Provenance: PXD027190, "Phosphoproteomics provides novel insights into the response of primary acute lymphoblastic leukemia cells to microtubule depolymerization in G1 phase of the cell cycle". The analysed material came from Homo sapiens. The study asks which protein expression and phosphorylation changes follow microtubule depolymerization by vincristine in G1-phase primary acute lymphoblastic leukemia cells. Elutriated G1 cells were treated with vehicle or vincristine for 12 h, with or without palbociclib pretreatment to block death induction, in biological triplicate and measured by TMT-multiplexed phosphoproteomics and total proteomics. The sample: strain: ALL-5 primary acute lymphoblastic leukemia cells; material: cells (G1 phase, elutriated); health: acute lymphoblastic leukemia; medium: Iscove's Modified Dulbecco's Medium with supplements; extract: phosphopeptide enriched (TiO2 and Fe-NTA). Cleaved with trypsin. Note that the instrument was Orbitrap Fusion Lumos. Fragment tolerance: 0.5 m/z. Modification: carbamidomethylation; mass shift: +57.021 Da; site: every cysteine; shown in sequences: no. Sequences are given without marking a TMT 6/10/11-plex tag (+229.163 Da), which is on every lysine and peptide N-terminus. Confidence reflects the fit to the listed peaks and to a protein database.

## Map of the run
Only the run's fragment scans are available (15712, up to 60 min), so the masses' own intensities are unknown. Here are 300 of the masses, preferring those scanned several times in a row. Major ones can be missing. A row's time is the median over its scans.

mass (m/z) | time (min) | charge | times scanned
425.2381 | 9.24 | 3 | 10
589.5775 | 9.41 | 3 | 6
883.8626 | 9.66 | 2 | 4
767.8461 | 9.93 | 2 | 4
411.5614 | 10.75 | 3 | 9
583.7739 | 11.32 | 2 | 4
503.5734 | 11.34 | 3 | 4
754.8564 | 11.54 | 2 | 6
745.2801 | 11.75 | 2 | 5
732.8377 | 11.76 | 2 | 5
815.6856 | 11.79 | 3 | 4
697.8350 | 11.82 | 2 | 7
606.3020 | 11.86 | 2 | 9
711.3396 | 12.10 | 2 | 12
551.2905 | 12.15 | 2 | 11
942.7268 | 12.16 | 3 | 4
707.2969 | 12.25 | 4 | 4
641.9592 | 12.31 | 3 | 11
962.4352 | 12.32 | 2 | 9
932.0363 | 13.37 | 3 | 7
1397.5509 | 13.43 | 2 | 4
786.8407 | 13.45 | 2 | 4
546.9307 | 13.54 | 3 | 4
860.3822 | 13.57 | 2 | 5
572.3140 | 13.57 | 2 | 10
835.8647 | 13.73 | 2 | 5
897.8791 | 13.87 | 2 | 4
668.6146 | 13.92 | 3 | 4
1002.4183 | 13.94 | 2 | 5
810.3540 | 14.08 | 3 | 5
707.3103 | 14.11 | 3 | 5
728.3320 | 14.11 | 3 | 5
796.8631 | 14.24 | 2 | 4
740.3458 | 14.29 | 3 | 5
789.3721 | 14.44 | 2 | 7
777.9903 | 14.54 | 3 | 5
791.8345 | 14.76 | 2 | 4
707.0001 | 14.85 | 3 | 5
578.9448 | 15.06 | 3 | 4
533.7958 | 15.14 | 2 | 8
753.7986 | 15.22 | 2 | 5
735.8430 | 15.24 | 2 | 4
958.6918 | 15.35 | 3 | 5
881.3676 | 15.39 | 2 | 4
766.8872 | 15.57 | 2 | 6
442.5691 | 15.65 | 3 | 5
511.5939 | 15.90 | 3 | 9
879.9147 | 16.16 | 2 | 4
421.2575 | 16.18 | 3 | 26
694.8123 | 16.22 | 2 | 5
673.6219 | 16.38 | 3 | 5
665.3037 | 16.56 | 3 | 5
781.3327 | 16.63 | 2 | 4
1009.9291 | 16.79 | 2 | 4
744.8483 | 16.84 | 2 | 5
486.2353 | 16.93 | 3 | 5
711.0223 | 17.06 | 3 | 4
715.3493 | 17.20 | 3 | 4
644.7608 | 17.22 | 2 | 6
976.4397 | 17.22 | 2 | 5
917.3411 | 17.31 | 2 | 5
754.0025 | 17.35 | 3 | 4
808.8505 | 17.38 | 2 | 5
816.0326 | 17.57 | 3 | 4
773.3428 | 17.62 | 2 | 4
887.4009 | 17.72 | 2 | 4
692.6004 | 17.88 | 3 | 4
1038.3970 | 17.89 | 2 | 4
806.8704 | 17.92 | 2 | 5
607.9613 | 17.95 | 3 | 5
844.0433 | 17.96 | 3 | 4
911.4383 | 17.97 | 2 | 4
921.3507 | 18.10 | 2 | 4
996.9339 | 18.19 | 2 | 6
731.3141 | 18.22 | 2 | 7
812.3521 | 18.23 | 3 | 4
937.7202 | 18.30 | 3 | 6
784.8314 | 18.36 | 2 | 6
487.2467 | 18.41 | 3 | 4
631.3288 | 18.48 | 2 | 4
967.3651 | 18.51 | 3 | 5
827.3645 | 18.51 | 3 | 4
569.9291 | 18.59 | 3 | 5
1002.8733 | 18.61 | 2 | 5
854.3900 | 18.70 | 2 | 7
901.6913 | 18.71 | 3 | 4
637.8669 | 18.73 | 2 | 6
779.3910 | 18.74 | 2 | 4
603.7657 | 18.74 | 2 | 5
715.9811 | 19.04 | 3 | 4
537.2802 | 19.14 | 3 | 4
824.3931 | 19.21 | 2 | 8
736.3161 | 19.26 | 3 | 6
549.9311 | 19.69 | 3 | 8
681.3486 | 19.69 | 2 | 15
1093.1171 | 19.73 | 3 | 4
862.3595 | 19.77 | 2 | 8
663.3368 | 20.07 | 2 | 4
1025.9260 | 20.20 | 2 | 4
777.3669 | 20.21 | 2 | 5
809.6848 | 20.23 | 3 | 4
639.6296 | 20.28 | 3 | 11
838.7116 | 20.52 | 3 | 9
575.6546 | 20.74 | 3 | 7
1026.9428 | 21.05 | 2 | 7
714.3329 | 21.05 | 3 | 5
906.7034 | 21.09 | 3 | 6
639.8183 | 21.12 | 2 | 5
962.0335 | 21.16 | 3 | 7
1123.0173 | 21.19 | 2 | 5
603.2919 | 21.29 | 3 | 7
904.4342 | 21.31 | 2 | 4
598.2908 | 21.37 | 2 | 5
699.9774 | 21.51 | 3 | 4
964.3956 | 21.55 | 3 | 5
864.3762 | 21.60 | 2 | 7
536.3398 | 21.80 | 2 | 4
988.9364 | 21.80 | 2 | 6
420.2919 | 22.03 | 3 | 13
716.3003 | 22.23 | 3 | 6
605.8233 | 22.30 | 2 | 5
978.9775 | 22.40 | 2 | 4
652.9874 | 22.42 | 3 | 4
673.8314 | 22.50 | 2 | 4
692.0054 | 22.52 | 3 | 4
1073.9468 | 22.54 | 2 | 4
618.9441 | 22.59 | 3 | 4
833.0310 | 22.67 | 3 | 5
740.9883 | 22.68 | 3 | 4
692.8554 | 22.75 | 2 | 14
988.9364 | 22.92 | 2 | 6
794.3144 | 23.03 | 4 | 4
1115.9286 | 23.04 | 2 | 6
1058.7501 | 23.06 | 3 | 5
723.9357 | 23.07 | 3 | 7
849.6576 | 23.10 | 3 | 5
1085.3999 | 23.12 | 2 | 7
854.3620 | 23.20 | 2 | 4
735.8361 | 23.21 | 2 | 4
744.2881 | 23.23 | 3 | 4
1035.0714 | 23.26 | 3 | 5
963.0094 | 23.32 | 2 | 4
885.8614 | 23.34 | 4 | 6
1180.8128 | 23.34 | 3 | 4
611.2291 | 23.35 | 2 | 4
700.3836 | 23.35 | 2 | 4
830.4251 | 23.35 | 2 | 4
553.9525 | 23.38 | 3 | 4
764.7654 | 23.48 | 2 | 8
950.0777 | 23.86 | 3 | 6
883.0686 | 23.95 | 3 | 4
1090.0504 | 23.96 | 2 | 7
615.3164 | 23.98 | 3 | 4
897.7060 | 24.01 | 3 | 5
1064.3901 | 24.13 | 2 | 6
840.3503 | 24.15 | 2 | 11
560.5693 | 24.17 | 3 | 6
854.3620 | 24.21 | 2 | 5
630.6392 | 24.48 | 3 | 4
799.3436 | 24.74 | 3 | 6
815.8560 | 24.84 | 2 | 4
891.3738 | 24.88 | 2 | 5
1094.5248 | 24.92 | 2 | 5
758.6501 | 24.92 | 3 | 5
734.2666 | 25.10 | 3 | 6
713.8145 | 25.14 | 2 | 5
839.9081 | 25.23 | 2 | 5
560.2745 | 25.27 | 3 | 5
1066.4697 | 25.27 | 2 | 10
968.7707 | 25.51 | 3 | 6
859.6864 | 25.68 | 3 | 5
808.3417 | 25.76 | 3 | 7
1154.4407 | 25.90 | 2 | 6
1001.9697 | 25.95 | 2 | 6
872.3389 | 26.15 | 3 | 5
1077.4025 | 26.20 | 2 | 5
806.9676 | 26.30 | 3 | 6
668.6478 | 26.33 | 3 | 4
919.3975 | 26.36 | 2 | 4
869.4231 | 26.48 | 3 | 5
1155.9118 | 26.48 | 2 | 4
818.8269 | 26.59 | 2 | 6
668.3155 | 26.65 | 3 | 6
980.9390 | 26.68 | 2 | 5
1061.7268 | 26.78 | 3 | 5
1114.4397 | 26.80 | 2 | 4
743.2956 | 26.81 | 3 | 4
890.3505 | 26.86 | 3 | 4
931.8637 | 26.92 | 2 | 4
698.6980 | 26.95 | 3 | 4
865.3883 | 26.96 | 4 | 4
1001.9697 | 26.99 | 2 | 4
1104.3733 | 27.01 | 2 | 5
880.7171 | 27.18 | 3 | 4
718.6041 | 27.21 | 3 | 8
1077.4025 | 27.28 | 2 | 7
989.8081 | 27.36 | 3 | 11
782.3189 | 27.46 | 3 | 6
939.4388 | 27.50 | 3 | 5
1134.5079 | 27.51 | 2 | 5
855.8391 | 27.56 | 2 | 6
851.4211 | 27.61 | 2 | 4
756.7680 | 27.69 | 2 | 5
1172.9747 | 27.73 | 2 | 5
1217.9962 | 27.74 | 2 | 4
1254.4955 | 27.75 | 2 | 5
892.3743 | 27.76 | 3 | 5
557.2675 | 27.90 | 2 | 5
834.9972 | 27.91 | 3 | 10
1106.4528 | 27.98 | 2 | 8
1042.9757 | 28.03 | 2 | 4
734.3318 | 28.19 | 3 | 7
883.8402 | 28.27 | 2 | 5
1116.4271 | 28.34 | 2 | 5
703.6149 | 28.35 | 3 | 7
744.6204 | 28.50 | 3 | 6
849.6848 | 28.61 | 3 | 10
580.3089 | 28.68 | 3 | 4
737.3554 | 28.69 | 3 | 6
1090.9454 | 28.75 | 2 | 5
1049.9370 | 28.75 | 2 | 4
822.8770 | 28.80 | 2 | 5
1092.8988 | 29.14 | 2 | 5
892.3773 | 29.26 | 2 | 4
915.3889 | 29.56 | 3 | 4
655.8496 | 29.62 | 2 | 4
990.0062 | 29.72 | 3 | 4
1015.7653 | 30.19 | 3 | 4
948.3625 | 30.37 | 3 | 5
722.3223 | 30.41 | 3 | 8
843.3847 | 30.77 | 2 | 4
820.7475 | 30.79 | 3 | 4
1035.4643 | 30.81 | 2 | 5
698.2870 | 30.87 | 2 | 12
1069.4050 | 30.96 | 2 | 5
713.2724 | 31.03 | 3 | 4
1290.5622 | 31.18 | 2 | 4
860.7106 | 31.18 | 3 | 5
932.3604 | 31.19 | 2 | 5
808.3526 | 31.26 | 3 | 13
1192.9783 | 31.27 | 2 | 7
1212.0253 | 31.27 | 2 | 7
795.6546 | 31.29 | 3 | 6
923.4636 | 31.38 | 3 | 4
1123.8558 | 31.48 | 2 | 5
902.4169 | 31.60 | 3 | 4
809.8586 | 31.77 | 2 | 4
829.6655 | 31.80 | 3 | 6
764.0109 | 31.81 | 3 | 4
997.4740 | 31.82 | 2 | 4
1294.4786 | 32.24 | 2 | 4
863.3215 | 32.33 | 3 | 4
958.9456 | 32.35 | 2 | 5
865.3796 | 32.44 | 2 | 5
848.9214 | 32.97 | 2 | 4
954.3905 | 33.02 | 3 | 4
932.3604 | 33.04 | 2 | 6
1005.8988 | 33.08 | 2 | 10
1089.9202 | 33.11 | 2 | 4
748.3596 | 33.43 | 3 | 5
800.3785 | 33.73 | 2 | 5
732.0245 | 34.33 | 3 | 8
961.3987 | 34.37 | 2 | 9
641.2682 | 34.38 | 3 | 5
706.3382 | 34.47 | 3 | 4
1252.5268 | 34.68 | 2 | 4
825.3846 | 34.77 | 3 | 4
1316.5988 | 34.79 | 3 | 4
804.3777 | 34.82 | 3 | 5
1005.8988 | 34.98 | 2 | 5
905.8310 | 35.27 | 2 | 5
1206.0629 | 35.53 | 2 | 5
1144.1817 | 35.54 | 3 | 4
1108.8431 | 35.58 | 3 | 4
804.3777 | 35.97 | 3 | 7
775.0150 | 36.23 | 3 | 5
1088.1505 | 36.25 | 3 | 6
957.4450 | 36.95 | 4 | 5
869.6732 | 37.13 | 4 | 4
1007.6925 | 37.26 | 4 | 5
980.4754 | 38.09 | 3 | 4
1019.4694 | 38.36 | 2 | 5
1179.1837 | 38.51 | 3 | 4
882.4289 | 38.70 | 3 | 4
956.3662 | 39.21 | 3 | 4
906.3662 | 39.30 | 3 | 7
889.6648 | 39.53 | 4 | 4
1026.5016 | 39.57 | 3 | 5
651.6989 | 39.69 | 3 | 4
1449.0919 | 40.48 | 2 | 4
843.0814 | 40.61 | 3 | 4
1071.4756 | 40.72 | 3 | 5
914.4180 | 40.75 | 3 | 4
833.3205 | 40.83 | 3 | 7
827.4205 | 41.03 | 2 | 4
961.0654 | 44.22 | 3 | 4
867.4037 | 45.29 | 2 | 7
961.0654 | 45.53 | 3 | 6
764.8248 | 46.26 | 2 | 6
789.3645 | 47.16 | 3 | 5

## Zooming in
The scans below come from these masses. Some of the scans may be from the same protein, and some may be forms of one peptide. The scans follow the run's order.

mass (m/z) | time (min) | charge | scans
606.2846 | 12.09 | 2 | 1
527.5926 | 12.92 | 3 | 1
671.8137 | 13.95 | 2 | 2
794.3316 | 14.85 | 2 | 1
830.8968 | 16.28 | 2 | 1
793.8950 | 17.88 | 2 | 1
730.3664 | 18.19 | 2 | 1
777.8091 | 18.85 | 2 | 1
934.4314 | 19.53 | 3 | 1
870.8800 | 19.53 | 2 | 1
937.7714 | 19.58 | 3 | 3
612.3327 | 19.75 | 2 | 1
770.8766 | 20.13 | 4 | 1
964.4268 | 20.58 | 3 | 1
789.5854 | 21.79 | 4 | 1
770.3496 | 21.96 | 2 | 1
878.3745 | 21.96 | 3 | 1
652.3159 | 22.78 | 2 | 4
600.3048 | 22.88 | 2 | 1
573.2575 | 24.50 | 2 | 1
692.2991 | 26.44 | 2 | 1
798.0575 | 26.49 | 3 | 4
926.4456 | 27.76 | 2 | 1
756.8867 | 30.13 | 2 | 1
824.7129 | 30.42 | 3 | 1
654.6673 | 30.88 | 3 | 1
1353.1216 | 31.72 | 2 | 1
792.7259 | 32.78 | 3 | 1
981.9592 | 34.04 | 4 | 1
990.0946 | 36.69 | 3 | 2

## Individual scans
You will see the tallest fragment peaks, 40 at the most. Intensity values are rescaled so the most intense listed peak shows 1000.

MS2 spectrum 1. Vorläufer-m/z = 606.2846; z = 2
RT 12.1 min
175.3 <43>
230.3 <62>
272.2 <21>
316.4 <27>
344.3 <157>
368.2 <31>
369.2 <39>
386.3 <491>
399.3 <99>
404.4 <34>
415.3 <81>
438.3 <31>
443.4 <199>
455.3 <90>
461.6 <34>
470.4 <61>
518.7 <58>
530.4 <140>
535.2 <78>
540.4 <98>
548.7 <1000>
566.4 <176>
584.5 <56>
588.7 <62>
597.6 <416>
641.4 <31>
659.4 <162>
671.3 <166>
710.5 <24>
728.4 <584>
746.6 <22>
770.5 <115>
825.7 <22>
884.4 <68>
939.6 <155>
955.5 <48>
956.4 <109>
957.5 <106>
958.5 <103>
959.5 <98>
Annotation: {"175.3": "y1", "272.2": "y2-NH3", "316.4": "a1", "344.3": "b1", "368.2": "y3-H2O", "369.2": "y3-NH3", "386.3": "y3", "415.3": "a2", "443.4": "b2", "455.3": "y4-H3PO4", "530.4": "b3", "535.2": "y4-H2O", "584.5": "y5-H3PO4", "597.6": "precursor-H2O^2+", "641.4": "b4-H2O", "659.4": "b4", "671.3": "y6-H3PO4", "728.4": "b5-H3PO4", "770.5": "y7-H3PO4", "825.7": "b6-H3PO4", "939.6": "b7-H3PO4"}
Peptide: NVSES[+79.9663]PNR
Match confidence: 99%
Next best: nothing close

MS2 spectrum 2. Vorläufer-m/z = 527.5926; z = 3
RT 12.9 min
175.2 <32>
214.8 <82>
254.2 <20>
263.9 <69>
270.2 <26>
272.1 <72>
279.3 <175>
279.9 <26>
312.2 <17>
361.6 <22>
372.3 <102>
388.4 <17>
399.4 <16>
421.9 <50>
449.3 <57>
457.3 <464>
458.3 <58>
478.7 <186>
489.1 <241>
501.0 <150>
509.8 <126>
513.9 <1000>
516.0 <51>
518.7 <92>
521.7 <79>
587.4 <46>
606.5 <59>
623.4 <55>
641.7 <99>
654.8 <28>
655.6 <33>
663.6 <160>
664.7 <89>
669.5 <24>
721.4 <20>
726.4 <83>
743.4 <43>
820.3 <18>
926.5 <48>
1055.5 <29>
Annotation: {"175.2": "y1", "214.8": "y3^2+", "254.2": "y2-H2O", "272.1": "y2", "279.3": "y4^2+", "372.3": "y6^2+", "388.4": "b2", "421.9": "y7^2+", "457.3": "b3-H3PO4", "458.3": "b3-H3PO4 M+1", "513.9": "y9^2+", "521.7": "precursor-H2O^3+", "606.5": "b10-H3PO4^2+", "654.8": "b11-H3PO4^2+", "669.5": "y5-NH3", "726.4": "y6-NH3", "743.4": "y6", "926.5": "b8-H3PO4", "1055.5": "b9-H3PO4"}
Peptide: SAS[+79.9663]PSVGEERPR
Match confidence: 95%
Next best: nothing close

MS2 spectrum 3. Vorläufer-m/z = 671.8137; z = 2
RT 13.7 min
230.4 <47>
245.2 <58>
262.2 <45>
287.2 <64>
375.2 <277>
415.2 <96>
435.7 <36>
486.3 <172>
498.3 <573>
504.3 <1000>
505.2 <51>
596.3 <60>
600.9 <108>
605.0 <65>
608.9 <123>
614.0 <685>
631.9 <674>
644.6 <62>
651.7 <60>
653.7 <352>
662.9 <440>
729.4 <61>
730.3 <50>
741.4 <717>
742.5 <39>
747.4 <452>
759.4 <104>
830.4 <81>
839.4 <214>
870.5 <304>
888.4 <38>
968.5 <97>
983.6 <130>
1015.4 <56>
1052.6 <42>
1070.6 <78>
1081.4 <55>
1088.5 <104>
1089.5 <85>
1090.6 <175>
Annotation: {"245.2": "y2-NH3", "262.2": "y2", "287.2": "b1", "375.2": "y3", "415.2": "b2", "486.3": "y4-H2O", "498.3": "b3-H3PO4", "504.3": "y4", "505.2": "y4 M+1", "596.3": "b3", "662.9": "precursor-H2O^2+", "729.4": "y6-H2O", "741.4": "b5-H3PO4", "742.5": "b5-H3PO4 M+1", "747.4": "y6", "830.4": "y7-H3PO4", "839.4": "b5", "870.5": "b6-H3PO4", "968.5": "b6", "983.6": "b7-H3PO4", "1070.6": "b8-H3PO4", "1081.4": "b7"}
Peptide: GQT[+79.9663]QDEISR
Match confidence: 99%
Next best: nothing close

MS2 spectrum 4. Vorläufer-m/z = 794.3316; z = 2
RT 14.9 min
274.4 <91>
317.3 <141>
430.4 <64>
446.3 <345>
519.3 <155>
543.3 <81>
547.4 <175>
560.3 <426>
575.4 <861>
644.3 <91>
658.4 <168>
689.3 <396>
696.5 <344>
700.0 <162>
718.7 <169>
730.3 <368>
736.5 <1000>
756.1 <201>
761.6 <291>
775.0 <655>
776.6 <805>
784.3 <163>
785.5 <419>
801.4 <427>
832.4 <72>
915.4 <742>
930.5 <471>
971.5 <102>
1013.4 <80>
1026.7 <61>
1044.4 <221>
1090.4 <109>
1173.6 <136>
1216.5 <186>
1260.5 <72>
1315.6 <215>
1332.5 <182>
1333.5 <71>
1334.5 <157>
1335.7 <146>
Annotation: {"274.4": "y2", "317.3": "a1", "446.3": "b2", "547.4": "a3", "575.4": "b3", "658.4": "b4-H3PO4", "756.1": "b4", "785.5": "precursor-H2O^2+", "832.4": "y6", "915.4": "y7-H3PO4", "1013.4": "y7", "1044.4": "y8-H3PO4", "1216.5": "b8-H3PO4", "1315.6": "b9-H3PO4"}
Peptide: DTET[+79.9663]VYS[+79.9663]EVR
Match confidence: 80%
Next best: DTETVY[+79.9663]S[+79.9663]EVR, 10%; DTET[+79.9663]VY[+79.9663]SEVR, 5%

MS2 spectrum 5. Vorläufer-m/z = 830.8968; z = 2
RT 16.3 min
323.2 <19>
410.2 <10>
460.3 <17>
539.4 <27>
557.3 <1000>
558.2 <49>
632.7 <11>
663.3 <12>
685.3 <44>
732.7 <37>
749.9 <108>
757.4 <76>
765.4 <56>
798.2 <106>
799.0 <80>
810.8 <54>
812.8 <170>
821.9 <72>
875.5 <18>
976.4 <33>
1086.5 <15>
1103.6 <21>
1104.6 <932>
Annotation: {"460.3": "y4", "539.4": "y5-H2O", "557.3": "y5", "558.2": "y5 M+1", "685.3": "y6", "821.9": "precursor-H2O^2+", "875.5": "b6", "976.4": "b7", "1086.5": "b8-H2O", "1104.6": "b8"}
Peptide: TSDVNETQPPQSE
Match confidence: 90%
Next best: nothing close

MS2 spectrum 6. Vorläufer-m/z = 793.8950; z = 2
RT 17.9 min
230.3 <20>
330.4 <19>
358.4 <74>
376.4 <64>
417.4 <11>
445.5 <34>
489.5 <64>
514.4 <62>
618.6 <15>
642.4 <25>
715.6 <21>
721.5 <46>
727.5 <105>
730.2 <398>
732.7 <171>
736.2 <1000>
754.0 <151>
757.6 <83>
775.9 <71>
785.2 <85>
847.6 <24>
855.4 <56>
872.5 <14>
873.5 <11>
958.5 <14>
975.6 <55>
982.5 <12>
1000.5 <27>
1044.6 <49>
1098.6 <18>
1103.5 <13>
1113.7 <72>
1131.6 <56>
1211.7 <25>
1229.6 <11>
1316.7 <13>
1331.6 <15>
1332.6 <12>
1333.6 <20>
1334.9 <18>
Annotation: {"330.4": "a1", "376.4": "y1", "417.4": "a2", "445.5": "b2", "489.5": "y2", "514.4": "b3-H3PO4", "618.6": "y3", "642.4": "b4-H3PO4", "715.6": "y4-NH3", "732.7": "y4", "757.6": "b5-H3PO4", "785.2": "precursor-H2O^2+", "847.6": "y5", "855.4": "b5", "975.6": "y6", "1000.5": "b7-H3PO4", "1044.6": "y7-H3PO4", "1098.6": "b7", "1113.7": "b8-H3PO4", "1131.6": "y8-H3PO4"}
Peptide: QSS[+79.9663]QDNELK
Match confidence: 95%
Next best: nothing close

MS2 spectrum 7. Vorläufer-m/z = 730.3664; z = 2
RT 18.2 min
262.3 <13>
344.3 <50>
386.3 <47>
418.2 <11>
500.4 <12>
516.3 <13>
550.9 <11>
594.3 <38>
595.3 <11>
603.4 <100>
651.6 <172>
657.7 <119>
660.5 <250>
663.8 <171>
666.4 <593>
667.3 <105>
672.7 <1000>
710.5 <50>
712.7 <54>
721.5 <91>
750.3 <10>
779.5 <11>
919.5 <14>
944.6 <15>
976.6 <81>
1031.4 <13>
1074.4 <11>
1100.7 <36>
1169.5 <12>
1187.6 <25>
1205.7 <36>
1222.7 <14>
Annotation: {"386.3": "b1", "418.2": "y4-H3PO4", "500.4": "b3", "516.3": "y4", "594.3": "b10-H3PO4^2+", "710.5": "b5", "721.5": "precursor-H2O^2+", "779.5": "b6-H2O", "919.5": "y9-H3PO4", "944.6": "b7", "976.6": "y10-H3PO4", "1100.7": "b9-H3PO4", "1187.6": "b10-H3PO4"}
Peptide: RGGPISFSS[+79.9663]SR
Match confidence: 75%
Next best: RGGPISFS[+79.9663]SSR, 10%; RGGPISFSSS[+79.9663]R, 5%

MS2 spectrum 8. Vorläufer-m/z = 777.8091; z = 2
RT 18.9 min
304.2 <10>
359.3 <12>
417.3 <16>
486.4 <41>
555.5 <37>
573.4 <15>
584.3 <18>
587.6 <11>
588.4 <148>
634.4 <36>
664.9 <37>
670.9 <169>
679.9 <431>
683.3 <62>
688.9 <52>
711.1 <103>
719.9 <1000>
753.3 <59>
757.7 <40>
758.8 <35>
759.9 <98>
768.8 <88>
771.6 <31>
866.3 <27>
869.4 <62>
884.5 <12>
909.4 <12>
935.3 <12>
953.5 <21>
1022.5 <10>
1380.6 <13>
Annotation: {"304.2": "y2", "417.3": "y3", "486.4": "y4-H3PO4", "573.4": "y5-H3PO4", "584.3": "y4", "588.4": "b3-H3PO4", "768.8": "precursor-H2O^2+", "771.6": "y7-H3PO4", "866.3": "b5-H2O", "869.4": "y7", "953.5": "b6-H2O"}
Peptide: ECS[+79.9663]PTSS[+79.9663]LER
Match confidence: 55%
Next best: ECS[+79.9663]PTS[+79.9663]SLER, 40%

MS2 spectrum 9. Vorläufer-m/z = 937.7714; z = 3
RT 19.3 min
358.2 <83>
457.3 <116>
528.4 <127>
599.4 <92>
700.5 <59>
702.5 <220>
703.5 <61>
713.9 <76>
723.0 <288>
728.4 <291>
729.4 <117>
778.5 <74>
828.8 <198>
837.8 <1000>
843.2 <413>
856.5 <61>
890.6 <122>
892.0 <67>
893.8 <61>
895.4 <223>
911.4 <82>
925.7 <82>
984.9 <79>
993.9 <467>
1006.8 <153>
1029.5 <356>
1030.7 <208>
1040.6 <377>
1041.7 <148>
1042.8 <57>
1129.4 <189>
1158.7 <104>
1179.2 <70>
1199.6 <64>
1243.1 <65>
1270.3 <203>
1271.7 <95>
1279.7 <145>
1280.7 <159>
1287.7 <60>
Annotation: {"358.2": "b2", "457.3": "b3", "528.4": "b4", "599.4": "b5", "700.5": "a6", "702.5": "y7", "703.5": "y7 M+1", "728.4": "b6", "729.4": "b6 M+1", "837.8": "y15^2+", "843.2": "b15-H3PO4^2+", "856.5": "b8", "993.9": "y19-H3PO4^2+", "1006.8": "b18-H3PO4^2+", "1029.5": "y10", "1030.7": "y10 M+1", "1040.6": "b10-H3PO4", "1041.7": "b10-H3PO4 M+1", "1158.7": "y11", "1199.6": "b22-H3PO4^2+", "1270.3": "b24-H3PO4^2+", "1287.7": "y12"}
Peptide: GAVAAEGAS[+79.9663]DTEREEPTESQGLAAR
Match confidence: 80%
Next best: GAVAAEGASDT[+79.9663]EREEPTESQGLAAR, 20%

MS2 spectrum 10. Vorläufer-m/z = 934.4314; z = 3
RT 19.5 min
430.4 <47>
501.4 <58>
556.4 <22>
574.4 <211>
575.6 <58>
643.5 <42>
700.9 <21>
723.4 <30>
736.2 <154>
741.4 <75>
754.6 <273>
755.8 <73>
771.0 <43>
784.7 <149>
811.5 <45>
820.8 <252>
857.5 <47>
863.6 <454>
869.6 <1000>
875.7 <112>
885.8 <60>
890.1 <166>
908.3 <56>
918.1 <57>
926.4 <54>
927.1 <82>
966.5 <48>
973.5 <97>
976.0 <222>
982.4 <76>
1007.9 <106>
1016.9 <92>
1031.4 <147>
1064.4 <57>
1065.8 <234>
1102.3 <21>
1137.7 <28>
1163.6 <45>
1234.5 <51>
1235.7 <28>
Annotation: {"430.4": "b2", "501.4": "b3", "556.4": "y6-H2O", "574.4": "y6", "643.5": "y7-H3PO4", "723.4": "y7-H2O", "736.2": "y12^2+", "741.4": "y7", "754.6": "b6-H3PO4", "771.0": "y14-H3PO4^2+", "784.7": "y13^2+", "820.8": "y15-H3PO4^2+", "869.6": "y15^2+", "918.1": "y16-H2O^2+", "927.1": "y16^2+", "973.5": "b15^2+", "982.4": "b16-H3PO4^2+", "1031.4": "b16^2+", "1064.4": "b8", "1065.8": "b17-H3PO4^2+ or b9-H3PO4", "1137.7": "y21-H3PO4^2+", "1163.6": "b9", "1234.5": "b10", "1235.7": "b10 M+1"}
Peptide: AEAPSS[+79.9663]PDVAPAGKEDS[+79.9663]PSASGR
Match confidence: 65%
Next best: AEAPS[+79.9663]SPDVAPAGKEDS[+79.9663]PSASGR, 15%; AEAPSS[+79.9663]PDVAPAGKEDSPS[+79.9663]ASGR, 5%; AEAPSS[+79.9663]PDVAPAGKEDSPSAS[+79.9663]GR, 5%

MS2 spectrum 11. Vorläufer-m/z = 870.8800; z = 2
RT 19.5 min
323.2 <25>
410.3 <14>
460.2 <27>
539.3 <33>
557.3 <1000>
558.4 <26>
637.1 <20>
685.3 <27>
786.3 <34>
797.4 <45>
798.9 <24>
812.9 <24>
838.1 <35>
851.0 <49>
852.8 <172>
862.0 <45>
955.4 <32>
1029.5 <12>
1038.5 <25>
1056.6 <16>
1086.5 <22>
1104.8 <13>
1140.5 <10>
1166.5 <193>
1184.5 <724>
Relative to scan 5, the neutral mass is about 79.97 Da heavier. Recurring here: that scan's y4, y5 and y6. Shifted by that mass: that scan's b6 to 955.4, b7 to 1056.6, b8 to 1184.5.
Annotation: {"460.2": "y4", "539.3": "y5-H2O", "557.3": "y5", "558.4": "y5 M+1", "685.3": "y6", "786.3": "y7", "862.0": "precursor-H2O^2+", "955.4": "b6", "1038.5": "b7-H2O", "1056.6": "b7", "1086.5": "b8-H3PO4", "1166.5": "b8-H2O", "1184.5": "b8"}
Peptide: TS[+79.9663]DVNETQPPQSE
Match confidence: 75%
Next best: T[+79.9663]SDVNETQPPQSE, 15%

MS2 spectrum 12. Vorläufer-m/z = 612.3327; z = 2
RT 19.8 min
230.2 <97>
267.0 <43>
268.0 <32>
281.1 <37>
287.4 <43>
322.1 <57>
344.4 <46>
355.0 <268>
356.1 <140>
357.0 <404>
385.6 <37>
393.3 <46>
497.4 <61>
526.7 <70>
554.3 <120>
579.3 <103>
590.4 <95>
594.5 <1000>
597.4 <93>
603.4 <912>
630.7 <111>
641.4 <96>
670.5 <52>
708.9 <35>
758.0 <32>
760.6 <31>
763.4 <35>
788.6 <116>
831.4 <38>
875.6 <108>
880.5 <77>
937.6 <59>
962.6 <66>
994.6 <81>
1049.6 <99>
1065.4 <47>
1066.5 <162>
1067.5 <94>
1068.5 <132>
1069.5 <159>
Annotation: {"287.4": "b1", "344.4": "b2", "554.3": "b4", "603.4": "precursor-H2O^2+", "641.4": "b5", "670.5": "y6", "760.6": "a6", "788.6": "b6", "875.6": "b7", "880.5": "y8", "937.6": "y9", "962.6": "b8", "1049.6": "b9"}
Peptide: GGPISFSSSR
Match confidence: 99%
Next best: nothing close

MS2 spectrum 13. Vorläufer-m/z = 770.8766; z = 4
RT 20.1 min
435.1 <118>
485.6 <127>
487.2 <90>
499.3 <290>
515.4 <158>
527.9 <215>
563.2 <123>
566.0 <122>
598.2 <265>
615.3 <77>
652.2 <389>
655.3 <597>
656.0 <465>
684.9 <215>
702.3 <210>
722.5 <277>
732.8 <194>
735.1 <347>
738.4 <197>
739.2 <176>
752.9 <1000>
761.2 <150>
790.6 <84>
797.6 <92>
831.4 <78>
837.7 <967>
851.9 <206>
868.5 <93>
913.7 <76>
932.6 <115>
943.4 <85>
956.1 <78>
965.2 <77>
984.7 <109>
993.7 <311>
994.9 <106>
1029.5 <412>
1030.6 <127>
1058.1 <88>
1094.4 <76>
Annotation: {"435.1": "b7^2+", "487.2": "y5", "499.3": "b2", "515.4": "y10^2+", "527.9": "b9^2+", "598.2": "y6-NH3 or b11-H3PO4^2+", "615.3": "y6", "652.2": "b17-H3PO4^3+", "655.3": "b12-H3PO4^2+", "702.3": "y7", "722.5": "y13^2+", "738.4": "y20^3+", "797.6": "b6", "831.4": "y8", "837.7": "y15^2+", "868.5": "b7", "932.6": "y9", "965.2": "y18-H3PO4^2+", "993.7": "y19-H3PO4^2+", "1029.5": "y10", "1030.6": "y10 M+1", "1058.1": "y20-H3PO4^2+"}
Peptide: LRGAVAAEGAS[+79.9663]DTEREEPTESQGLAAR
Match confidence: 95%
Next best: LRGAVAAEGASDT[+79.9663]EREEPTESQGLAAR, 5%

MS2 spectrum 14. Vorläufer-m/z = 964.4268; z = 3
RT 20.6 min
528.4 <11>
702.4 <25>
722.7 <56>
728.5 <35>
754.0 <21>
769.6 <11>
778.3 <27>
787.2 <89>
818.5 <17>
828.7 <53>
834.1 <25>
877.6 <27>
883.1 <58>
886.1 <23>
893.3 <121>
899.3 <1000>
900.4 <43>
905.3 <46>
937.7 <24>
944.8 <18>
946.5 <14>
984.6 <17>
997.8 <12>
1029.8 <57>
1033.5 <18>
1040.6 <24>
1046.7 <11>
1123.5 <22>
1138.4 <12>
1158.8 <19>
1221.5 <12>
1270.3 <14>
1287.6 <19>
Compared with scan 13, the neutral mass is about 189.22 Da lighter. Recurring here: scan 13's y7, y10 and y13^2+.
Annotation: {"702.4": "y7", "722.7": "y13^2+", "728.5": "b6", "754.0": "b13-H3PO4^2+", "787.2": "y14^2+", "877.6": "y15^2+", "883.1": "b15-H3PO4^2+", "886.1": "y16-H3PO4^2+", "1029.8": "y10", "1040.6": "b10-H3PO4"}
Peptide: GAVAAEGAS[+79.9663]DT[+79.9663]EREEPTESQGLAAR
Match confidence: 90%
Next best: nothing close

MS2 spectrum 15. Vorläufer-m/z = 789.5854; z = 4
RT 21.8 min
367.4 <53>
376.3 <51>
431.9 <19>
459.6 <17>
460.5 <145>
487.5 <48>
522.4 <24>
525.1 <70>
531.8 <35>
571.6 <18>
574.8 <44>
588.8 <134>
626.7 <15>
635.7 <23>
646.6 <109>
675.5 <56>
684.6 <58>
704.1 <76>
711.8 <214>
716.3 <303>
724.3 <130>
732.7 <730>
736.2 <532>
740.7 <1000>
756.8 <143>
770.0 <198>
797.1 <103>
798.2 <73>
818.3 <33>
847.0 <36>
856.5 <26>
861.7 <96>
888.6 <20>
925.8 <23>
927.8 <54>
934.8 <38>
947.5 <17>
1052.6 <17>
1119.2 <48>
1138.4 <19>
Annotation: none
Peptide: no confident match

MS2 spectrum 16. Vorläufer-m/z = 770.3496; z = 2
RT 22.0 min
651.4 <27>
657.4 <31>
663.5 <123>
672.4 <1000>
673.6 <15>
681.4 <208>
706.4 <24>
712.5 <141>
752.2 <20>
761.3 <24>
Annotation: {"663.5": "y5", "761.3": "precursor-H2O^2+"}
Peptide: RGGPIS[+79.9663]FSS[+79.9663]SR
Match confidence: 10%
Next best: RGGPIS[+79.9663]FSSS[+79.9663]R, 10%; RGGPIS[+79.9663]FS[+79.9663]SSR, 10%; RGGPISFS[+79.9663]S[+79.9663]SR, 10%; another sequence or form, 60%

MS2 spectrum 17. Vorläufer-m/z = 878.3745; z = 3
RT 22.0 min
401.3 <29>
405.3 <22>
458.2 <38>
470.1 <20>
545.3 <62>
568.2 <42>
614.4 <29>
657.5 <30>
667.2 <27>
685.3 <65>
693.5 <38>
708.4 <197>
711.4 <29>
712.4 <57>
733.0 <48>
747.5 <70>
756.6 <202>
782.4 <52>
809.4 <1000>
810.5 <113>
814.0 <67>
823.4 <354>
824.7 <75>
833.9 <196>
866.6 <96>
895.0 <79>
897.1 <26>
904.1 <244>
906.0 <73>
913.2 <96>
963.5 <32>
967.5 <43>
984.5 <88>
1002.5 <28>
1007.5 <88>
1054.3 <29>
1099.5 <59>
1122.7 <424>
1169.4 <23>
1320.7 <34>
Annotation: {"401.3": "y3", "405.3": "y7^2+", "545.3": "b3", "568.2": "y4", "614.4": "y6-H3PO4", "657.5": "y13^2+", "708.4": "b4", "711.4": "y7-H3PO4", "712.4": "y6", "733.0": "b12^2+", "747.5": "y15-H2O^2+", "756.6": "y15^2+", "782.4": "y8-H3PO4", "809.4": "y7", "810.5": "y7 M+1", "814.0": "y16^2+", "823.4": "b5", "833.9": "b14^2+", "897.1": "y18-H2O^2+", "904.1": "b16-H2O^2+", "906.0": "y18^2+", "913.2": "b16^2+", "963.5": "y19^2+", "967.5": "y9", "1007.5": "b7", "1054.3": "y10", "1122.7": "b8", "1169.4": "y11", "1320.7": "b10"}
Peptide: SEVYDPSDPTGSDSSAPGSS[+79.9663]PER
Match confidence: 95%
Next best: nothing close

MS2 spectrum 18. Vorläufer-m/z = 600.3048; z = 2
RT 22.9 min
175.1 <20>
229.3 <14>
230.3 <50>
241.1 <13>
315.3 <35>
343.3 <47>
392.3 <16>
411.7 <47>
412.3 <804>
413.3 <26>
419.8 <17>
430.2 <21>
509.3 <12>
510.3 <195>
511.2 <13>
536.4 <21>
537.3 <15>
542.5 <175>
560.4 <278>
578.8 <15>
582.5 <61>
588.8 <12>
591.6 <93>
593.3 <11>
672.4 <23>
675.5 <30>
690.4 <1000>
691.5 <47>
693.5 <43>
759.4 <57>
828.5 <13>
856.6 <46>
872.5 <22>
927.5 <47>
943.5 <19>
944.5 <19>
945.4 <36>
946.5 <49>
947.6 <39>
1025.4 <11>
Annotation: {"175.1": "y1", "315.3": "a1", "343.3": "b1", "412.3": "b2-H3PO4", "413.3": "b2-H3PO4 M+1", "509.3": "b3-H3PO4", "510.3": "b2", "511.2": "b2 M+1", "591.6": "precursor-H2O^2+", "672.4": "y6-H2O", "690.4": "y6", "691.5": "y6 M+1", "693.5": "b5-H3PO4", "759.4": "y7-H3PO4", "856.6": "b6-H3PO4", "927.5": "b7-H3PO4"}
Peptide: IS[+79.9663]PPSYAR
Match confidence: 99%
Next best: nothing close

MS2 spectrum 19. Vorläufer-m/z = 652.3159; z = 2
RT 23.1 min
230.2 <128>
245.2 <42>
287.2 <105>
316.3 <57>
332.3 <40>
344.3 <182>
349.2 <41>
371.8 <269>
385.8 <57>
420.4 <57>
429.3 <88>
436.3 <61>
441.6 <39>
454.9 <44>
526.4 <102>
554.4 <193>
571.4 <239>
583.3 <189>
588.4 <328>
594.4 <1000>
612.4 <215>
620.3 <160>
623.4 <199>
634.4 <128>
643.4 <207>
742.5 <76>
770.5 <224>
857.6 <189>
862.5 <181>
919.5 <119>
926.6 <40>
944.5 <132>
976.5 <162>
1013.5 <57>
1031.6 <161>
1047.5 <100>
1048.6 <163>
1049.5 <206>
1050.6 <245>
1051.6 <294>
Compared with scan 12, the neutral mass is about 79.97 Da heavier. The peaks in common include that scan's b1, b2 and b4.
Annotation: {"245.2": "y2-NH3", "287.2": "b1", "316.3": "a2", "332.3": "y3-NH3", "344.3": "b2", "349.2": "y3", "436.3": "y4", "526.4": "a4", "554.4": "b4", "583.3": "y5", "623.4": "b5-H3PO4", "643.4": "precursor-H2O^2+", "770.5": "b6-H3PO4", "857.6": "b7-H3PO4", "862.5": "y8-H3PO4", "919.5": "y9-H3PO4", "944.5": "b8-H3PO4", "1031.6": "b9-H3PO4"}
Peptide: GGPIS[+79.9663]FSSSR
Match confidence: 98%
Next best: nothing close

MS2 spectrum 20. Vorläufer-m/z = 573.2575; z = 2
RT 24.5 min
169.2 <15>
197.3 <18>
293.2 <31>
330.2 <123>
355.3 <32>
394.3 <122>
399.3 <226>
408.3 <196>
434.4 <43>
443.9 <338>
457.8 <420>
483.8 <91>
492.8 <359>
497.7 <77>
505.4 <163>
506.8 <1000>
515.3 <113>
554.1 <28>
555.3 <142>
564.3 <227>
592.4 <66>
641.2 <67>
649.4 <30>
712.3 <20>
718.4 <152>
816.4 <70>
Annotation: {"330.2": "y3", "399.3": "y4-H3PO4", "434.4": "b2", "505.4": "b3", "554.1": "y5", "564.3": "precursor-H2O^2+", "592.4": "b4", "641.2": "y6", "649.4": "b5", "712.3": "y7", "718.4": "b6-H3PO4", "816.4": "b6"}
Peptide: GFASGS[+79.9663]PVD
Match confidence: 99%
Next best: nothing close

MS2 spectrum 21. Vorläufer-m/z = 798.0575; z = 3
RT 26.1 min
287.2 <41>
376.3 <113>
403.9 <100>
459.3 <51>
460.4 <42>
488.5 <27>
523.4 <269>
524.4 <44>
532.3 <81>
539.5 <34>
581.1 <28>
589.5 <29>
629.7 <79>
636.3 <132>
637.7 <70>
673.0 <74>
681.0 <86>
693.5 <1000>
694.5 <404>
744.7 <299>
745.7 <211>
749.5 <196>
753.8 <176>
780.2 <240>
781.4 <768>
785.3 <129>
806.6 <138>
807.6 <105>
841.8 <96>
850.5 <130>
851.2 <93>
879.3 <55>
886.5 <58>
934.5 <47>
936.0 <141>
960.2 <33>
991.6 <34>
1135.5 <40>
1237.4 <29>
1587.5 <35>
Annotation: {"376.3": "y1", "403.9": "y5^2+", "523.4": "y2", "524.4": "y2 M+1", "532.3": "b4", "589.5": "b5", "629.7": "y10^2+", "636.3": "y3", "673.0": "y11^2+", "693.5": "y4", "694.5": "y4 M+1", "744.7": "b18-H3PO4^2+", "785.3": "b18-H2O^2+ or b18-NH3^2+", "806.6": "y5", "841.8": "b19-H2O^2+ or b19-NH3^2+", "850.5": "b19^2+", "879.3": "b20^2+", "886.5": "b21-H3PO4^2+", "934.5": "b10", "960.2": "b22-H3PO4^2+", "991.6": "b11", "1135.5": "b13"}
Peptide: SSGAGGGSGSGGSGS[+79.9663]GGLIGLM[+15.9949]K
Match confidence: 90%
Next best: SSGAGGGSGSGGS[+79.9663]GSGGLIGLM[+15.9949]K, 10%

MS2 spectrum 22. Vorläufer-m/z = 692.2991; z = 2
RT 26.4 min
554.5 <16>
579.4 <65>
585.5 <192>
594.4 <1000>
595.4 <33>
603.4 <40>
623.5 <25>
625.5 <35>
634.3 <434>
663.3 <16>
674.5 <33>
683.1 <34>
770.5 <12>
Annotation: {"623.5": "b5-H3PO4", "770.5": "b6-H3PO4"}
Peptide: GGPIS[+79.9663]FSS[+79.9663]SR
Match confidence: 30%
Next best: GGPIS[+79.9663]FSSS[+79.9663]R, 25%; GGPIS[+79.9663]FS[+79.9663]SSR, 25%; another sequence or form, 20%

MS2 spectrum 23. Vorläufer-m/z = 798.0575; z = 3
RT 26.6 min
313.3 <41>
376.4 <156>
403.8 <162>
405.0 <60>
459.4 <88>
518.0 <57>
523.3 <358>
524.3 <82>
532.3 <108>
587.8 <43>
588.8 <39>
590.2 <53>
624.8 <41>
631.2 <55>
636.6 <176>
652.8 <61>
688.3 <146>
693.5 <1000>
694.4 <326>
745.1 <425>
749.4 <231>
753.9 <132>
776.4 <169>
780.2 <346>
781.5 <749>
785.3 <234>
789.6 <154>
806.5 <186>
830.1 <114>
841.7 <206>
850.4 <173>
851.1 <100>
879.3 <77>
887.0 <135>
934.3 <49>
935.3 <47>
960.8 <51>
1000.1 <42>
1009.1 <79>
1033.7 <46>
Annotation: {"376.4": "y1", "403.8": "y5^2+", "523.3": "y2", "524.3": "y2 M+1", "532.3": "b4", "587.8": "b14-H3PO4^2+", "631.2": "b15-H3PO4^2+", "636.6": "y3 or b14^2+", "688.3": "b17-H3PO4^2+", "693.5": "y4", "694.4": "y4 M+1", "745.1": "b18-H3PO4^2+", "789.6": "y5-NH3", "806.5": "y5", "830.1": "b20-H3PO4^2+", "850.4": "b19^2+", "934.3": "b10", "1000.1": "b22-H2O^2+", "1009.1": "b22^2+", "1033.7": "y8"}
Peptide: SSGAGGGSGSGGS[+79.9663]GSGGLIGLM[+15.9949]K
Match confidence: 50%
Next best: SSGAGGGS[+79.9663]GSGGSGSGGLIGLM[+15.9949]K, 15%; SSGAGGGSGSGGSGS[+79.9663]GGLIGLM[+15.9949]K, 15%; SSGAGGGSGS[+79.9663]GGSGSGGLIGLM[+15.9949]K, 15%

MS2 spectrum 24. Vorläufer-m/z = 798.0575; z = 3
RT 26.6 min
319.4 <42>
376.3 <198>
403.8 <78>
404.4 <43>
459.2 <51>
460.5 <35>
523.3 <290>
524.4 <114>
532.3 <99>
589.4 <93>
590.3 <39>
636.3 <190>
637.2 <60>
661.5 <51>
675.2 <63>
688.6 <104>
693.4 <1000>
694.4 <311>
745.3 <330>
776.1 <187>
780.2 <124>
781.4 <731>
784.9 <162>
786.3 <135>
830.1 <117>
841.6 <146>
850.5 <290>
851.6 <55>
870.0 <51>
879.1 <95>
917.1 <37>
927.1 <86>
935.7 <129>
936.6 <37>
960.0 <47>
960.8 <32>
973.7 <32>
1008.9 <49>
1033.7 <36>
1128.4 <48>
Annotation: {"376.3": "y1", "403.8": "y5^2+", "460.5": "y6^2+", "523.3": "y2", "524.4": "y2 M+1", "532.3": "b4", "589.4": "b5 or y10^2+", "636.3": "y3", "637.2": "y3 M+1", "661.5": "y12^2+", "688.6": "b17-H3PO4^2+", "693.4": "y4", "694.4": "y4 M+1", "745.3": "b18-H3PO4^2+", "784.9": "b18-H2O^2+", "830.1": "b20-H3PO4^2+", "841.6": "b19-H2O^2+", "850.5": "b19^2+", "870.0": "b20-H2O^2+", "879.1": "b20^2+", "935.7": "b21^2+", "960.0": "b22-H3PO4^2+", "1008.9": "b22^2+", "1033.7": "y8", "1128.4": "b12"}
Peptide: SSGAGGGS[+79.9663]GSGGSGSGGLIGLM[+15.9949]K
Match confidence: 50%
Next best: SSGAGGGSGS[+79.9663]GGSGSGGLIGLM[+15.9949]K, 25%; SSGAGGGSGSGGS[+79.9663]GSGGLIGLM[+15.9949]K, 10%; SSGAGGGSGSGGSGS[+79.9663]GGLIGLM[+15.9949]K, 10%

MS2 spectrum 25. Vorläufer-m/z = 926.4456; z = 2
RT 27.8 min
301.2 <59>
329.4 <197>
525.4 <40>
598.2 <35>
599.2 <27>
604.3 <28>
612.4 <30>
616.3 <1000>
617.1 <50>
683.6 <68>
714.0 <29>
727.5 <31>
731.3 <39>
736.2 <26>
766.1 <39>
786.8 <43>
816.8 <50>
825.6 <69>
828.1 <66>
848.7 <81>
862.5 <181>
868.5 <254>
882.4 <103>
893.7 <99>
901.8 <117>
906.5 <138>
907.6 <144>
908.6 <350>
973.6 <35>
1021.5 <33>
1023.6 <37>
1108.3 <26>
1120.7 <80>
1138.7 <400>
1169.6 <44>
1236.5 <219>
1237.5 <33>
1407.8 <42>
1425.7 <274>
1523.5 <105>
Annotation: {"301.2": "a1", "329.4": "b1", "525.4": "b3", "598.2": "y5-H2O", "612.4": "b4", "616.3": "y5", "683.6": "b5", "731.3": "y6", "1023.6": "b9-H3PO4", "1138.7": "b10-H3PO4", "1169.6": "y10", "1236.5": "b10", "1237.5": "b10 M+1", "1425.7": "y14-H3PO4", "1523.5": "y14"}
Peptide: VPVSAPSS[+79.9663]SDPWTGR
Match confidence: 35%
Next best: VPVSAPSSS[+79.9663]DPWTGR, 35%; VPVSAPS[+79.9663]SSDPWTGR, 25%

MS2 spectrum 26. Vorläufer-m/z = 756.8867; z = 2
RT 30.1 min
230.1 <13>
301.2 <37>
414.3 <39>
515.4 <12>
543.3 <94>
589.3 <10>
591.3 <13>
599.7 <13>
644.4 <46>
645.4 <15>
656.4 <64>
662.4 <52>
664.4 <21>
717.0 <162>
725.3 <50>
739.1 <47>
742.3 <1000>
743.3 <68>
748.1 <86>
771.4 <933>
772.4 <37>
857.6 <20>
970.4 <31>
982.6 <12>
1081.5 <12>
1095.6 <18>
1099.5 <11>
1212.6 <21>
Annotation: {"301.2": "b1", "414.3": "b2", "515.4": "a3", "543.3": "b3", "656.4": "b4", "725.3": "y5-NH3", "742.3": "y5", "743.3": "y5 M+1", "748.1": "precursor-H2O^2+", "771.4": "b5", "772.4": "b5 M+1", "970.4": "y7", "982.6": "b7", "1081.5": "y8-H2O", "1095.6": "b8", "1212.6": "y9"}
Peptide: ALELDPNLY[+79.9663]R
Match confidence: 99%
Next best: nothing close

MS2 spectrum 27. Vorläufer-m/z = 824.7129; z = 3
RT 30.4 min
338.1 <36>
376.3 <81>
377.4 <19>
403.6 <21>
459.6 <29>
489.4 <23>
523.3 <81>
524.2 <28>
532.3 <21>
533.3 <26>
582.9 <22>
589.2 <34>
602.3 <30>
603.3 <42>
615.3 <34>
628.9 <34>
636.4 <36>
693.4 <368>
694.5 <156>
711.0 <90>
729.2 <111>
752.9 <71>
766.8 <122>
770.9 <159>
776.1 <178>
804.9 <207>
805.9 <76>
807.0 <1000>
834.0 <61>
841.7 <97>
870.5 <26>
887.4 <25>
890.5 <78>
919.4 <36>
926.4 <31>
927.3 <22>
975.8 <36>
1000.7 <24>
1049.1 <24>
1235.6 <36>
Annotation: {"376.3": "y1", "377.4": "y1 M+1", "523.3": "y2", "524.2": "y2 M+1", "532.3": "b4", "589.2": "b5", "636.4": "y3", "693.4": "y4", "694.5": "y4 M+1", "752.9": "y15-H3PO4^2+", "834.0": "b18^2+", "841.7": "b19-H3PO4^2+", "890.5": "b19^2+", "926.4": "b21-H3PO4^2+", "1049.1": "b22^2+"}
Peptide: SSGAGGGS[+79.9663]GSGGSGS[+79.9663]GGLIGLM[+15.9949]K
Match confidence: 35%
Next best: SSGAGGGS[+79.9663]GS[+79.9663]GGSGSGGLIGLM[+15.9949]K, 25%; SSGAGGGS[+79.9663]GSGGS[+79.9663]GSGGLIGLM[+15.9949]K, 20%; another sequence or form, 20%

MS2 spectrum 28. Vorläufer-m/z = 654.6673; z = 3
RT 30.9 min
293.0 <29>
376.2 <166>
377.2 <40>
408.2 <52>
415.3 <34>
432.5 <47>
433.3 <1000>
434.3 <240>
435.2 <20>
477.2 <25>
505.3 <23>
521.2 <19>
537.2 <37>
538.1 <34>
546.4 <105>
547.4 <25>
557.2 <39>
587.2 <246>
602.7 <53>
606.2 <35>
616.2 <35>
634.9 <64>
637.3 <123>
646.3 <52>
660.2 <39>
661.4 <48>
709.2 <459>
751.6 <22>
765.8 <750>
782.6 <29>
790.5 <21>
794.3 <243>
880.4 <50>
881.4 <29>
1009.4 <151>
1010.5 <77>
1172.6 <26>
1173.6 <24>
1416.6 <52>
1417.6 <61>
Annotation: {"376.2": "y1", "377.2": "y1 M+1", "415.3": "y2-H2O", "433.3": "y2", "434.3": "y2 M+1", "477.2": "y6^2+", "505.3": "b6^2+", "546.4": "y3", "547.4": "y3 M+1", "587.2": "b7^2+", "661.4": "y4", "709.2": "b9^2+", "765.8": "b10^2+", "782.6": "b5-H3PO4", "790.5": "y5", "794.3": "b11^2+", "880.4": "b5", "881.4": "b5 M+1", "1009.4": "b6", "1010.5": "b6 M+1", "1172.6": "b7", "1173.6": "b7 M+1", "1416.6": "b9"}
Peptide: LQES[+79.9663]IEYEDLGK
Match confidence: 99%
Next best: nothing close

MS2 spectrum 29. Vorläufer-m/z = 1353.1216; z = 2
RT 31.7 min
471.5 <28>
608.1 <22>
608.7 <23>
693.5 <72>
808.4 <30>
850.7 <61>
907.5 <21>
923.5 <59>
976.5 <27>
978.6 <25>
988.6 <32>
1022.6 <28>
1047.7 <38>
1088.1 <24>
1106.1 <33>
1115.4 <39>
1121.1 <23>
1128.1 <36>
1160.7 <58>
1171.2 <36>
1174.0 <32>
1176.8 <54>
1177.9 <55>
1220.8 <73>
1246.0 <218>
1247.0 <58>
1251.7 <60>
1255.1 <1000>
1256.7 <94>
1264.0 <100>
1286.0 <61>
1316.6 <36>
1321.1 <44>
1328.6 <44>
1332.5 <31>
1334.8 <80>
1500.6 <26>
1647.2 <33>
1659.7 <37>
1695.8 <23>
Annotation: {"471.5": "b2", "608.7": "b3", "808.4": "y5", "850.7": "b5", "907.5": "b6", "923.5": "y6", "978.6": "b7", "1047.7": "b8-H3PO4", "1160.7": "b9-H3PO4", "1220.8": "y9-H3PO4"}
Peptide: QLHLEGAS[+79.9663]LELS[+79.9663]DDDTESK
Match confidence: 90%
Next best: nothing close

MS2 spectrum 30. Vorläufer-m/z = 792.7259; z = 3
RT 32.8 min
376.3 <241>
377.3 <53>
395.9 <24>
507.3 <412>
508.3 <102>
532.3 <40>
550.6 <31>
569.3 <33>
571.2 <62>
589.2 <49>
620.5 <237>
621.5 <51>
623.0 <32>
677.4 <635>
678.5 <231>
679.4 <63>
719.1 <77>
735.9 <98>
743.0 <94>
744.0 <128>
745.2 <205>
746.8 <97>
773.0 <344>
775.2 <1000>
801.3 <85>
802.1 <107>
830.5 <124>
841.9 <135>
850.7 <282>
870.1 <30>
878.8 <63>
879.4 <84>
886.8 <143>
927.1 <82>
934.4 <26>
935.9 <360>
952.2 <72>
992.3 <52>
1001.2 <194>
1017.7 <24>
Annotation: {"376.3": "y1", "377.3": "y1 M+1", "507.3": "y2", "508.3": "y2 M+1", "532.3": "b4", "589.2": "b5", "620.5": "y3", "677.4": "y4", "678.5": "y4 M+1", "745.2": "b18-H3PO4^2+ or y15-H3PO4^2+", "801.3": "b19-H3PO4^2+", "850.7": "b19^2+", "870.1": "b20-H2O^2+", "878.8": "b20^2+", "934.4": "b10", "935.9": "b21^2+", "952.2": "b22-H3PO4^2+", "1001.2": "b22^2+", "1017.7": "y8"}
Peptide: SSGAGGGSGSGGSGS[+79.9663]GGLIGLMK
Match confidence: 45%
Next best: SSGAGGGSGSGGS[+79.9663]GSGGLIGLMK, 25%; SSGAGGGS[+79.9663]GSGGSGSGGLIGLMK, 15%; SSGAGGGSGS[+79.9663]GGSGSGGLIGLMK, 5%

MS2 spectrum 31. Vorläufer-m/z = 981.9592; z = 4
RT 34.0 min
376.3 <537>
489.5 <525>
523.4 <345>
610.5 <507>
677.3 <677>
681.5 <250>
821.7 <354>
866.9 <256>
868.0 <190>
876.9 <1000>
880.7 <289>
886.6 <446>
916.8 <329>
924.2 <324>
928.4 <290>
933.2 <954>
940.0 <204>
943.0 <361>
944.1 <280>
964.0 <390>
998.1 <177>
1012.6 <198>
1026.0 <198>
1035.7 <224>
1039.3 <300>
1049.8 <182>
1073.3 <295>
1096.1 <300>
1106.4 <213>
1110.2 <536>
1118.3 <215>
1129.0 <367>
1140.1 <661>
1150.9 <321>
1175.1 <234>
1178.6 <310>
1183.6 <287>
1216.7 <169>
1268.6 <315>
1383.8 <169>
Annotation: {"376.3": "y1", "523.4": "y2", "610.5": "y3", "681.5": "y4", "886.6": "y21^3+", "1096.1": "y27^3+", "1110.2": "b17^2+", "1216.7": "y19^2+", "1268.6": "b9", "1383.8": "b22^2+"}
Peptide: TQT[+79.9663]PPVS[+79.9663]PAPQPTEERLPSS[+79.9663]PVYEDAASFK
Match confidence: 55%
Next best: TQT[+79.9663]PPVS[+79.9663]PAPQPTEERLPS[+79.9663]SPVYEDAASFK, 10%; T[+79.9663]QTPPVS[+79.9663]PAPQPTEERLPSS[+79.9663]PVYEDAASFK, 5%; another sequence or form, 30%

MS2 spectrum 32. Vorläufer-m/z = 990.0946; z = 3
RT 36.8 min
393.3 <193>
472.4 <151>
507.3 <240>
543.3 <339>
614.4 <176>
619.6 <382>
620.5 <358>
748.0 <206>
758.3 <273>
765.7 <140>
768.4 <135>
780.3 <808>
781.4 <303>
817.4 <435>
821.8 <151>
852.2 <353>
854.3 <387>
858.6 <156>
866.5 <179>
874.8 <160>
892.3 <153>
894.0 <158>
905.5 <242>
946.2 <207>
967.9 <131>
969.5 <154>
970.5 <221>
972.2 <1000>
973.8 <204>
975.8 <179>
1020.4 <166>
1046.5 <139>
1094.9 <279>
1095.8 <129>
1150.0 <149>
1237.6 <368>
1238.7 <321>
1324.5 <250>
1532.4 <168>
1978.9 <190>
Annotation: {"393.3": "y3", "472.4": "b2", "507.3": "y4", "543.3": "b3", "614.4": "b4", "619.6": "y10^2+", "758.3": "b6", "780.3": "y6", "781.4": "y6 M+1", "817.4": "b14-H3PO4^2+", "866.5": "b14^2+", "892.3": "y15^2+", "905.5": "b7", "975.8": "y16^2+", "1094.9": "b18^2+", "1237.6": "y10", "1238.7": "y10 M+1", "1324.5": "b22^2+"}
Peptide: LEAAGSFNS[+79.9663]DDDAESCPICLNAFR
Match confidence: 90%
Next best: LEAAGS[+79.9663]FNSDDDAESCPICLNAFR, 5%

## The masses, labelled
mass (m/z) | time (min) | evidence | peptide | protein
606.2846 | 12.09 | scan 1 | NVSES[+79.9663]PNR | PPIG
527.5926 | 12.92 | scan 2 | SAS[+79.9663]PSVGEERPR | PHRF1
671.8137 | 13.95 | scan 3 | GQT[+79.9663]QDEISR | KHDC4
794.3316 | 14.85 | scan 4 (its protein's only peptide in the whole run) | DTET[+79.9663]VYS[+79.9663]EVR (site uncertain) | PECAM1 (rests on one peptide)
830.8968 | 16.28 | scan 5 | TSDVNETQPPQSE | MYH10
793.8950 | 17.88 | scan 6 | QSS[+79.9663]QDNELK | PPIG
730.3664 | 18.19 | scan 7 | RGGPISFSS[+79.9663]SR (site uncertain) | MYH10
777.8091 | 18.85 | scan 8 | ECS[+79.9663]PTSS[+79.9663]LER (site uncertain) | PHRF1
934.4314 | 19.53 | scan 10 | AEAPSS[+79.9663]PDVAPAGKEDS[+79.9663]PSASGR (site uncertain) | PHRF1
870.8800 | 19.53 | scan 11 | TS[+79.9663]DVNETQPPQSE (site uncertain) | MYH10
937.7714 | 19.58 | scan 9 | GAVAAEGAS[+79.9663]DTEREEPTESQGLAAR (site uncertain) | PHRF1
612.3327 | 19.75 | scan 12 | GGPISFSSSR | MYH10
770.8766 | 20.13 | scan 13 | LRGAVAAEGAS[+79.9663]DTEREEPTESQGLAAR (site uncertain) | PHRF1
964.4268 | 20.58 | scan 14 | GAVAAEGAS[+79.9663]DT[+79.9663]EREEPTESQGLAAR | PHRF1
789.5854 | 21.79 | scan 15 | unknown | -
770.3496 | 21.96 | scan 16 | RGGPIS[+79.9663]FSS[+79.9663]SR (only a guess) | MYH10, if the peptide is right
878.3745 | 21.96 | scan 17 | SEVYDPSDPTGSDSSAPGSS[+79.9663]PER | PHRF1
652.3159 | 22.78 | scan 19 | GGPIS[+79.9663]FSSSR | MYH10
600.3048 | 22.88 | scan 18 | IS[+79.9663]PPSYAR | CLASRP
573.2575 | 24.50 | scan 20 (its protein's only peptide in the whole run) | GFASGS[+79.9663]PVD | PARP9 (rests on one peptide)
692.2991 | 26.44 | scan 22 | GGPIS[+79.9663]FSS[+79.9663]SR (only a guess) | MYH10, if the peptide is right
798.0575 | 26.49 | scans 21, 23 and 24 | SSGAGGGSGSGGSGS[+79.9663]GGLIGLM[+15.9949]K (site uncertain) | CBL
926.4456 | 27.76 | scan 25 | VPVSAPSS[+79.9663]SDPWTGR (site uncertain) | CBL
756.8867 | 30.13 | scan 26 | ALELDPNLY[+79.9663]R | MYH10 (or a close relative)
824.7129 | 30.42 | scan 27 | SSGAGGGS[+79.9663]GSGGSGS[+79.9663]GGLIGLM[+15.9949]K (only a guess) | CBL, if the peptide is right
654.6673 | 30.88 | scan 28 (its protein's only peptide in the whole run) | LQES[+79.9663]IEYEDLGK | GTF2H1 (rests on one peptide)
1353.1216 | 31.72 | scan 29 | QLHLEGAS[+79.9663]LELS[+79.9663]DDDTESK | MYH10
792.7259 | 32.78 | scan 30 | SSGAGGGSGSGGSGS[+79.9663]GGLIGLMK (site uncertain) | CBL
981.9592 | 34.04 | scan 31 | TQT[+79.9663]PPVS[+79.9663]PAPQPTEERLPSS[+79.9663]PVYEDAASFK (uncertain) | CTTN, if the peptide is right
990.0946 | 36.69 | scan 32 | LEAAGSFNS[+79.9663]DDDAESCPICLNAFR (site uncertain) | PHRF1

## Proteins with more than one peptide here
- Scans 1 and 6: 2 peptides of Peptidyl-prolyl cis-trans isomerase G (PPIG, Q13427). These scans cover residues 411-418 and 694-702 of its 754 residues.
- Scans 2, 8, 9, 10, 13, 14, 17 and 32: 7 peptides of PHD and RING finger domain-containing protein 1 (PHRF1, Q9P1Y6). These scans cover residues 93-116, 827-849, 905-931, 1032-1043, 1122-1131 and 1355-1377 of its 1649 residues.
- Scans 5, 7, 11, 12, 19, 26 and 29: 5 peptides of Myosin-10 (MYH10, P35580). These scans cover residues 753-762, 1930-1940 and 1945-1976 of its 1976 residues. 1 of the peptides could also come from a close relative. Scans 16 and 22 may belong here too.
- Scans 21, 23, 24, 25 and 30: 2 peptides of E3 ubiquitin-protein ligase CBL (CBL, P22681). These scans cover residues 8-30 and 598-612 of its 906 residues. Scan 27 may belong here too.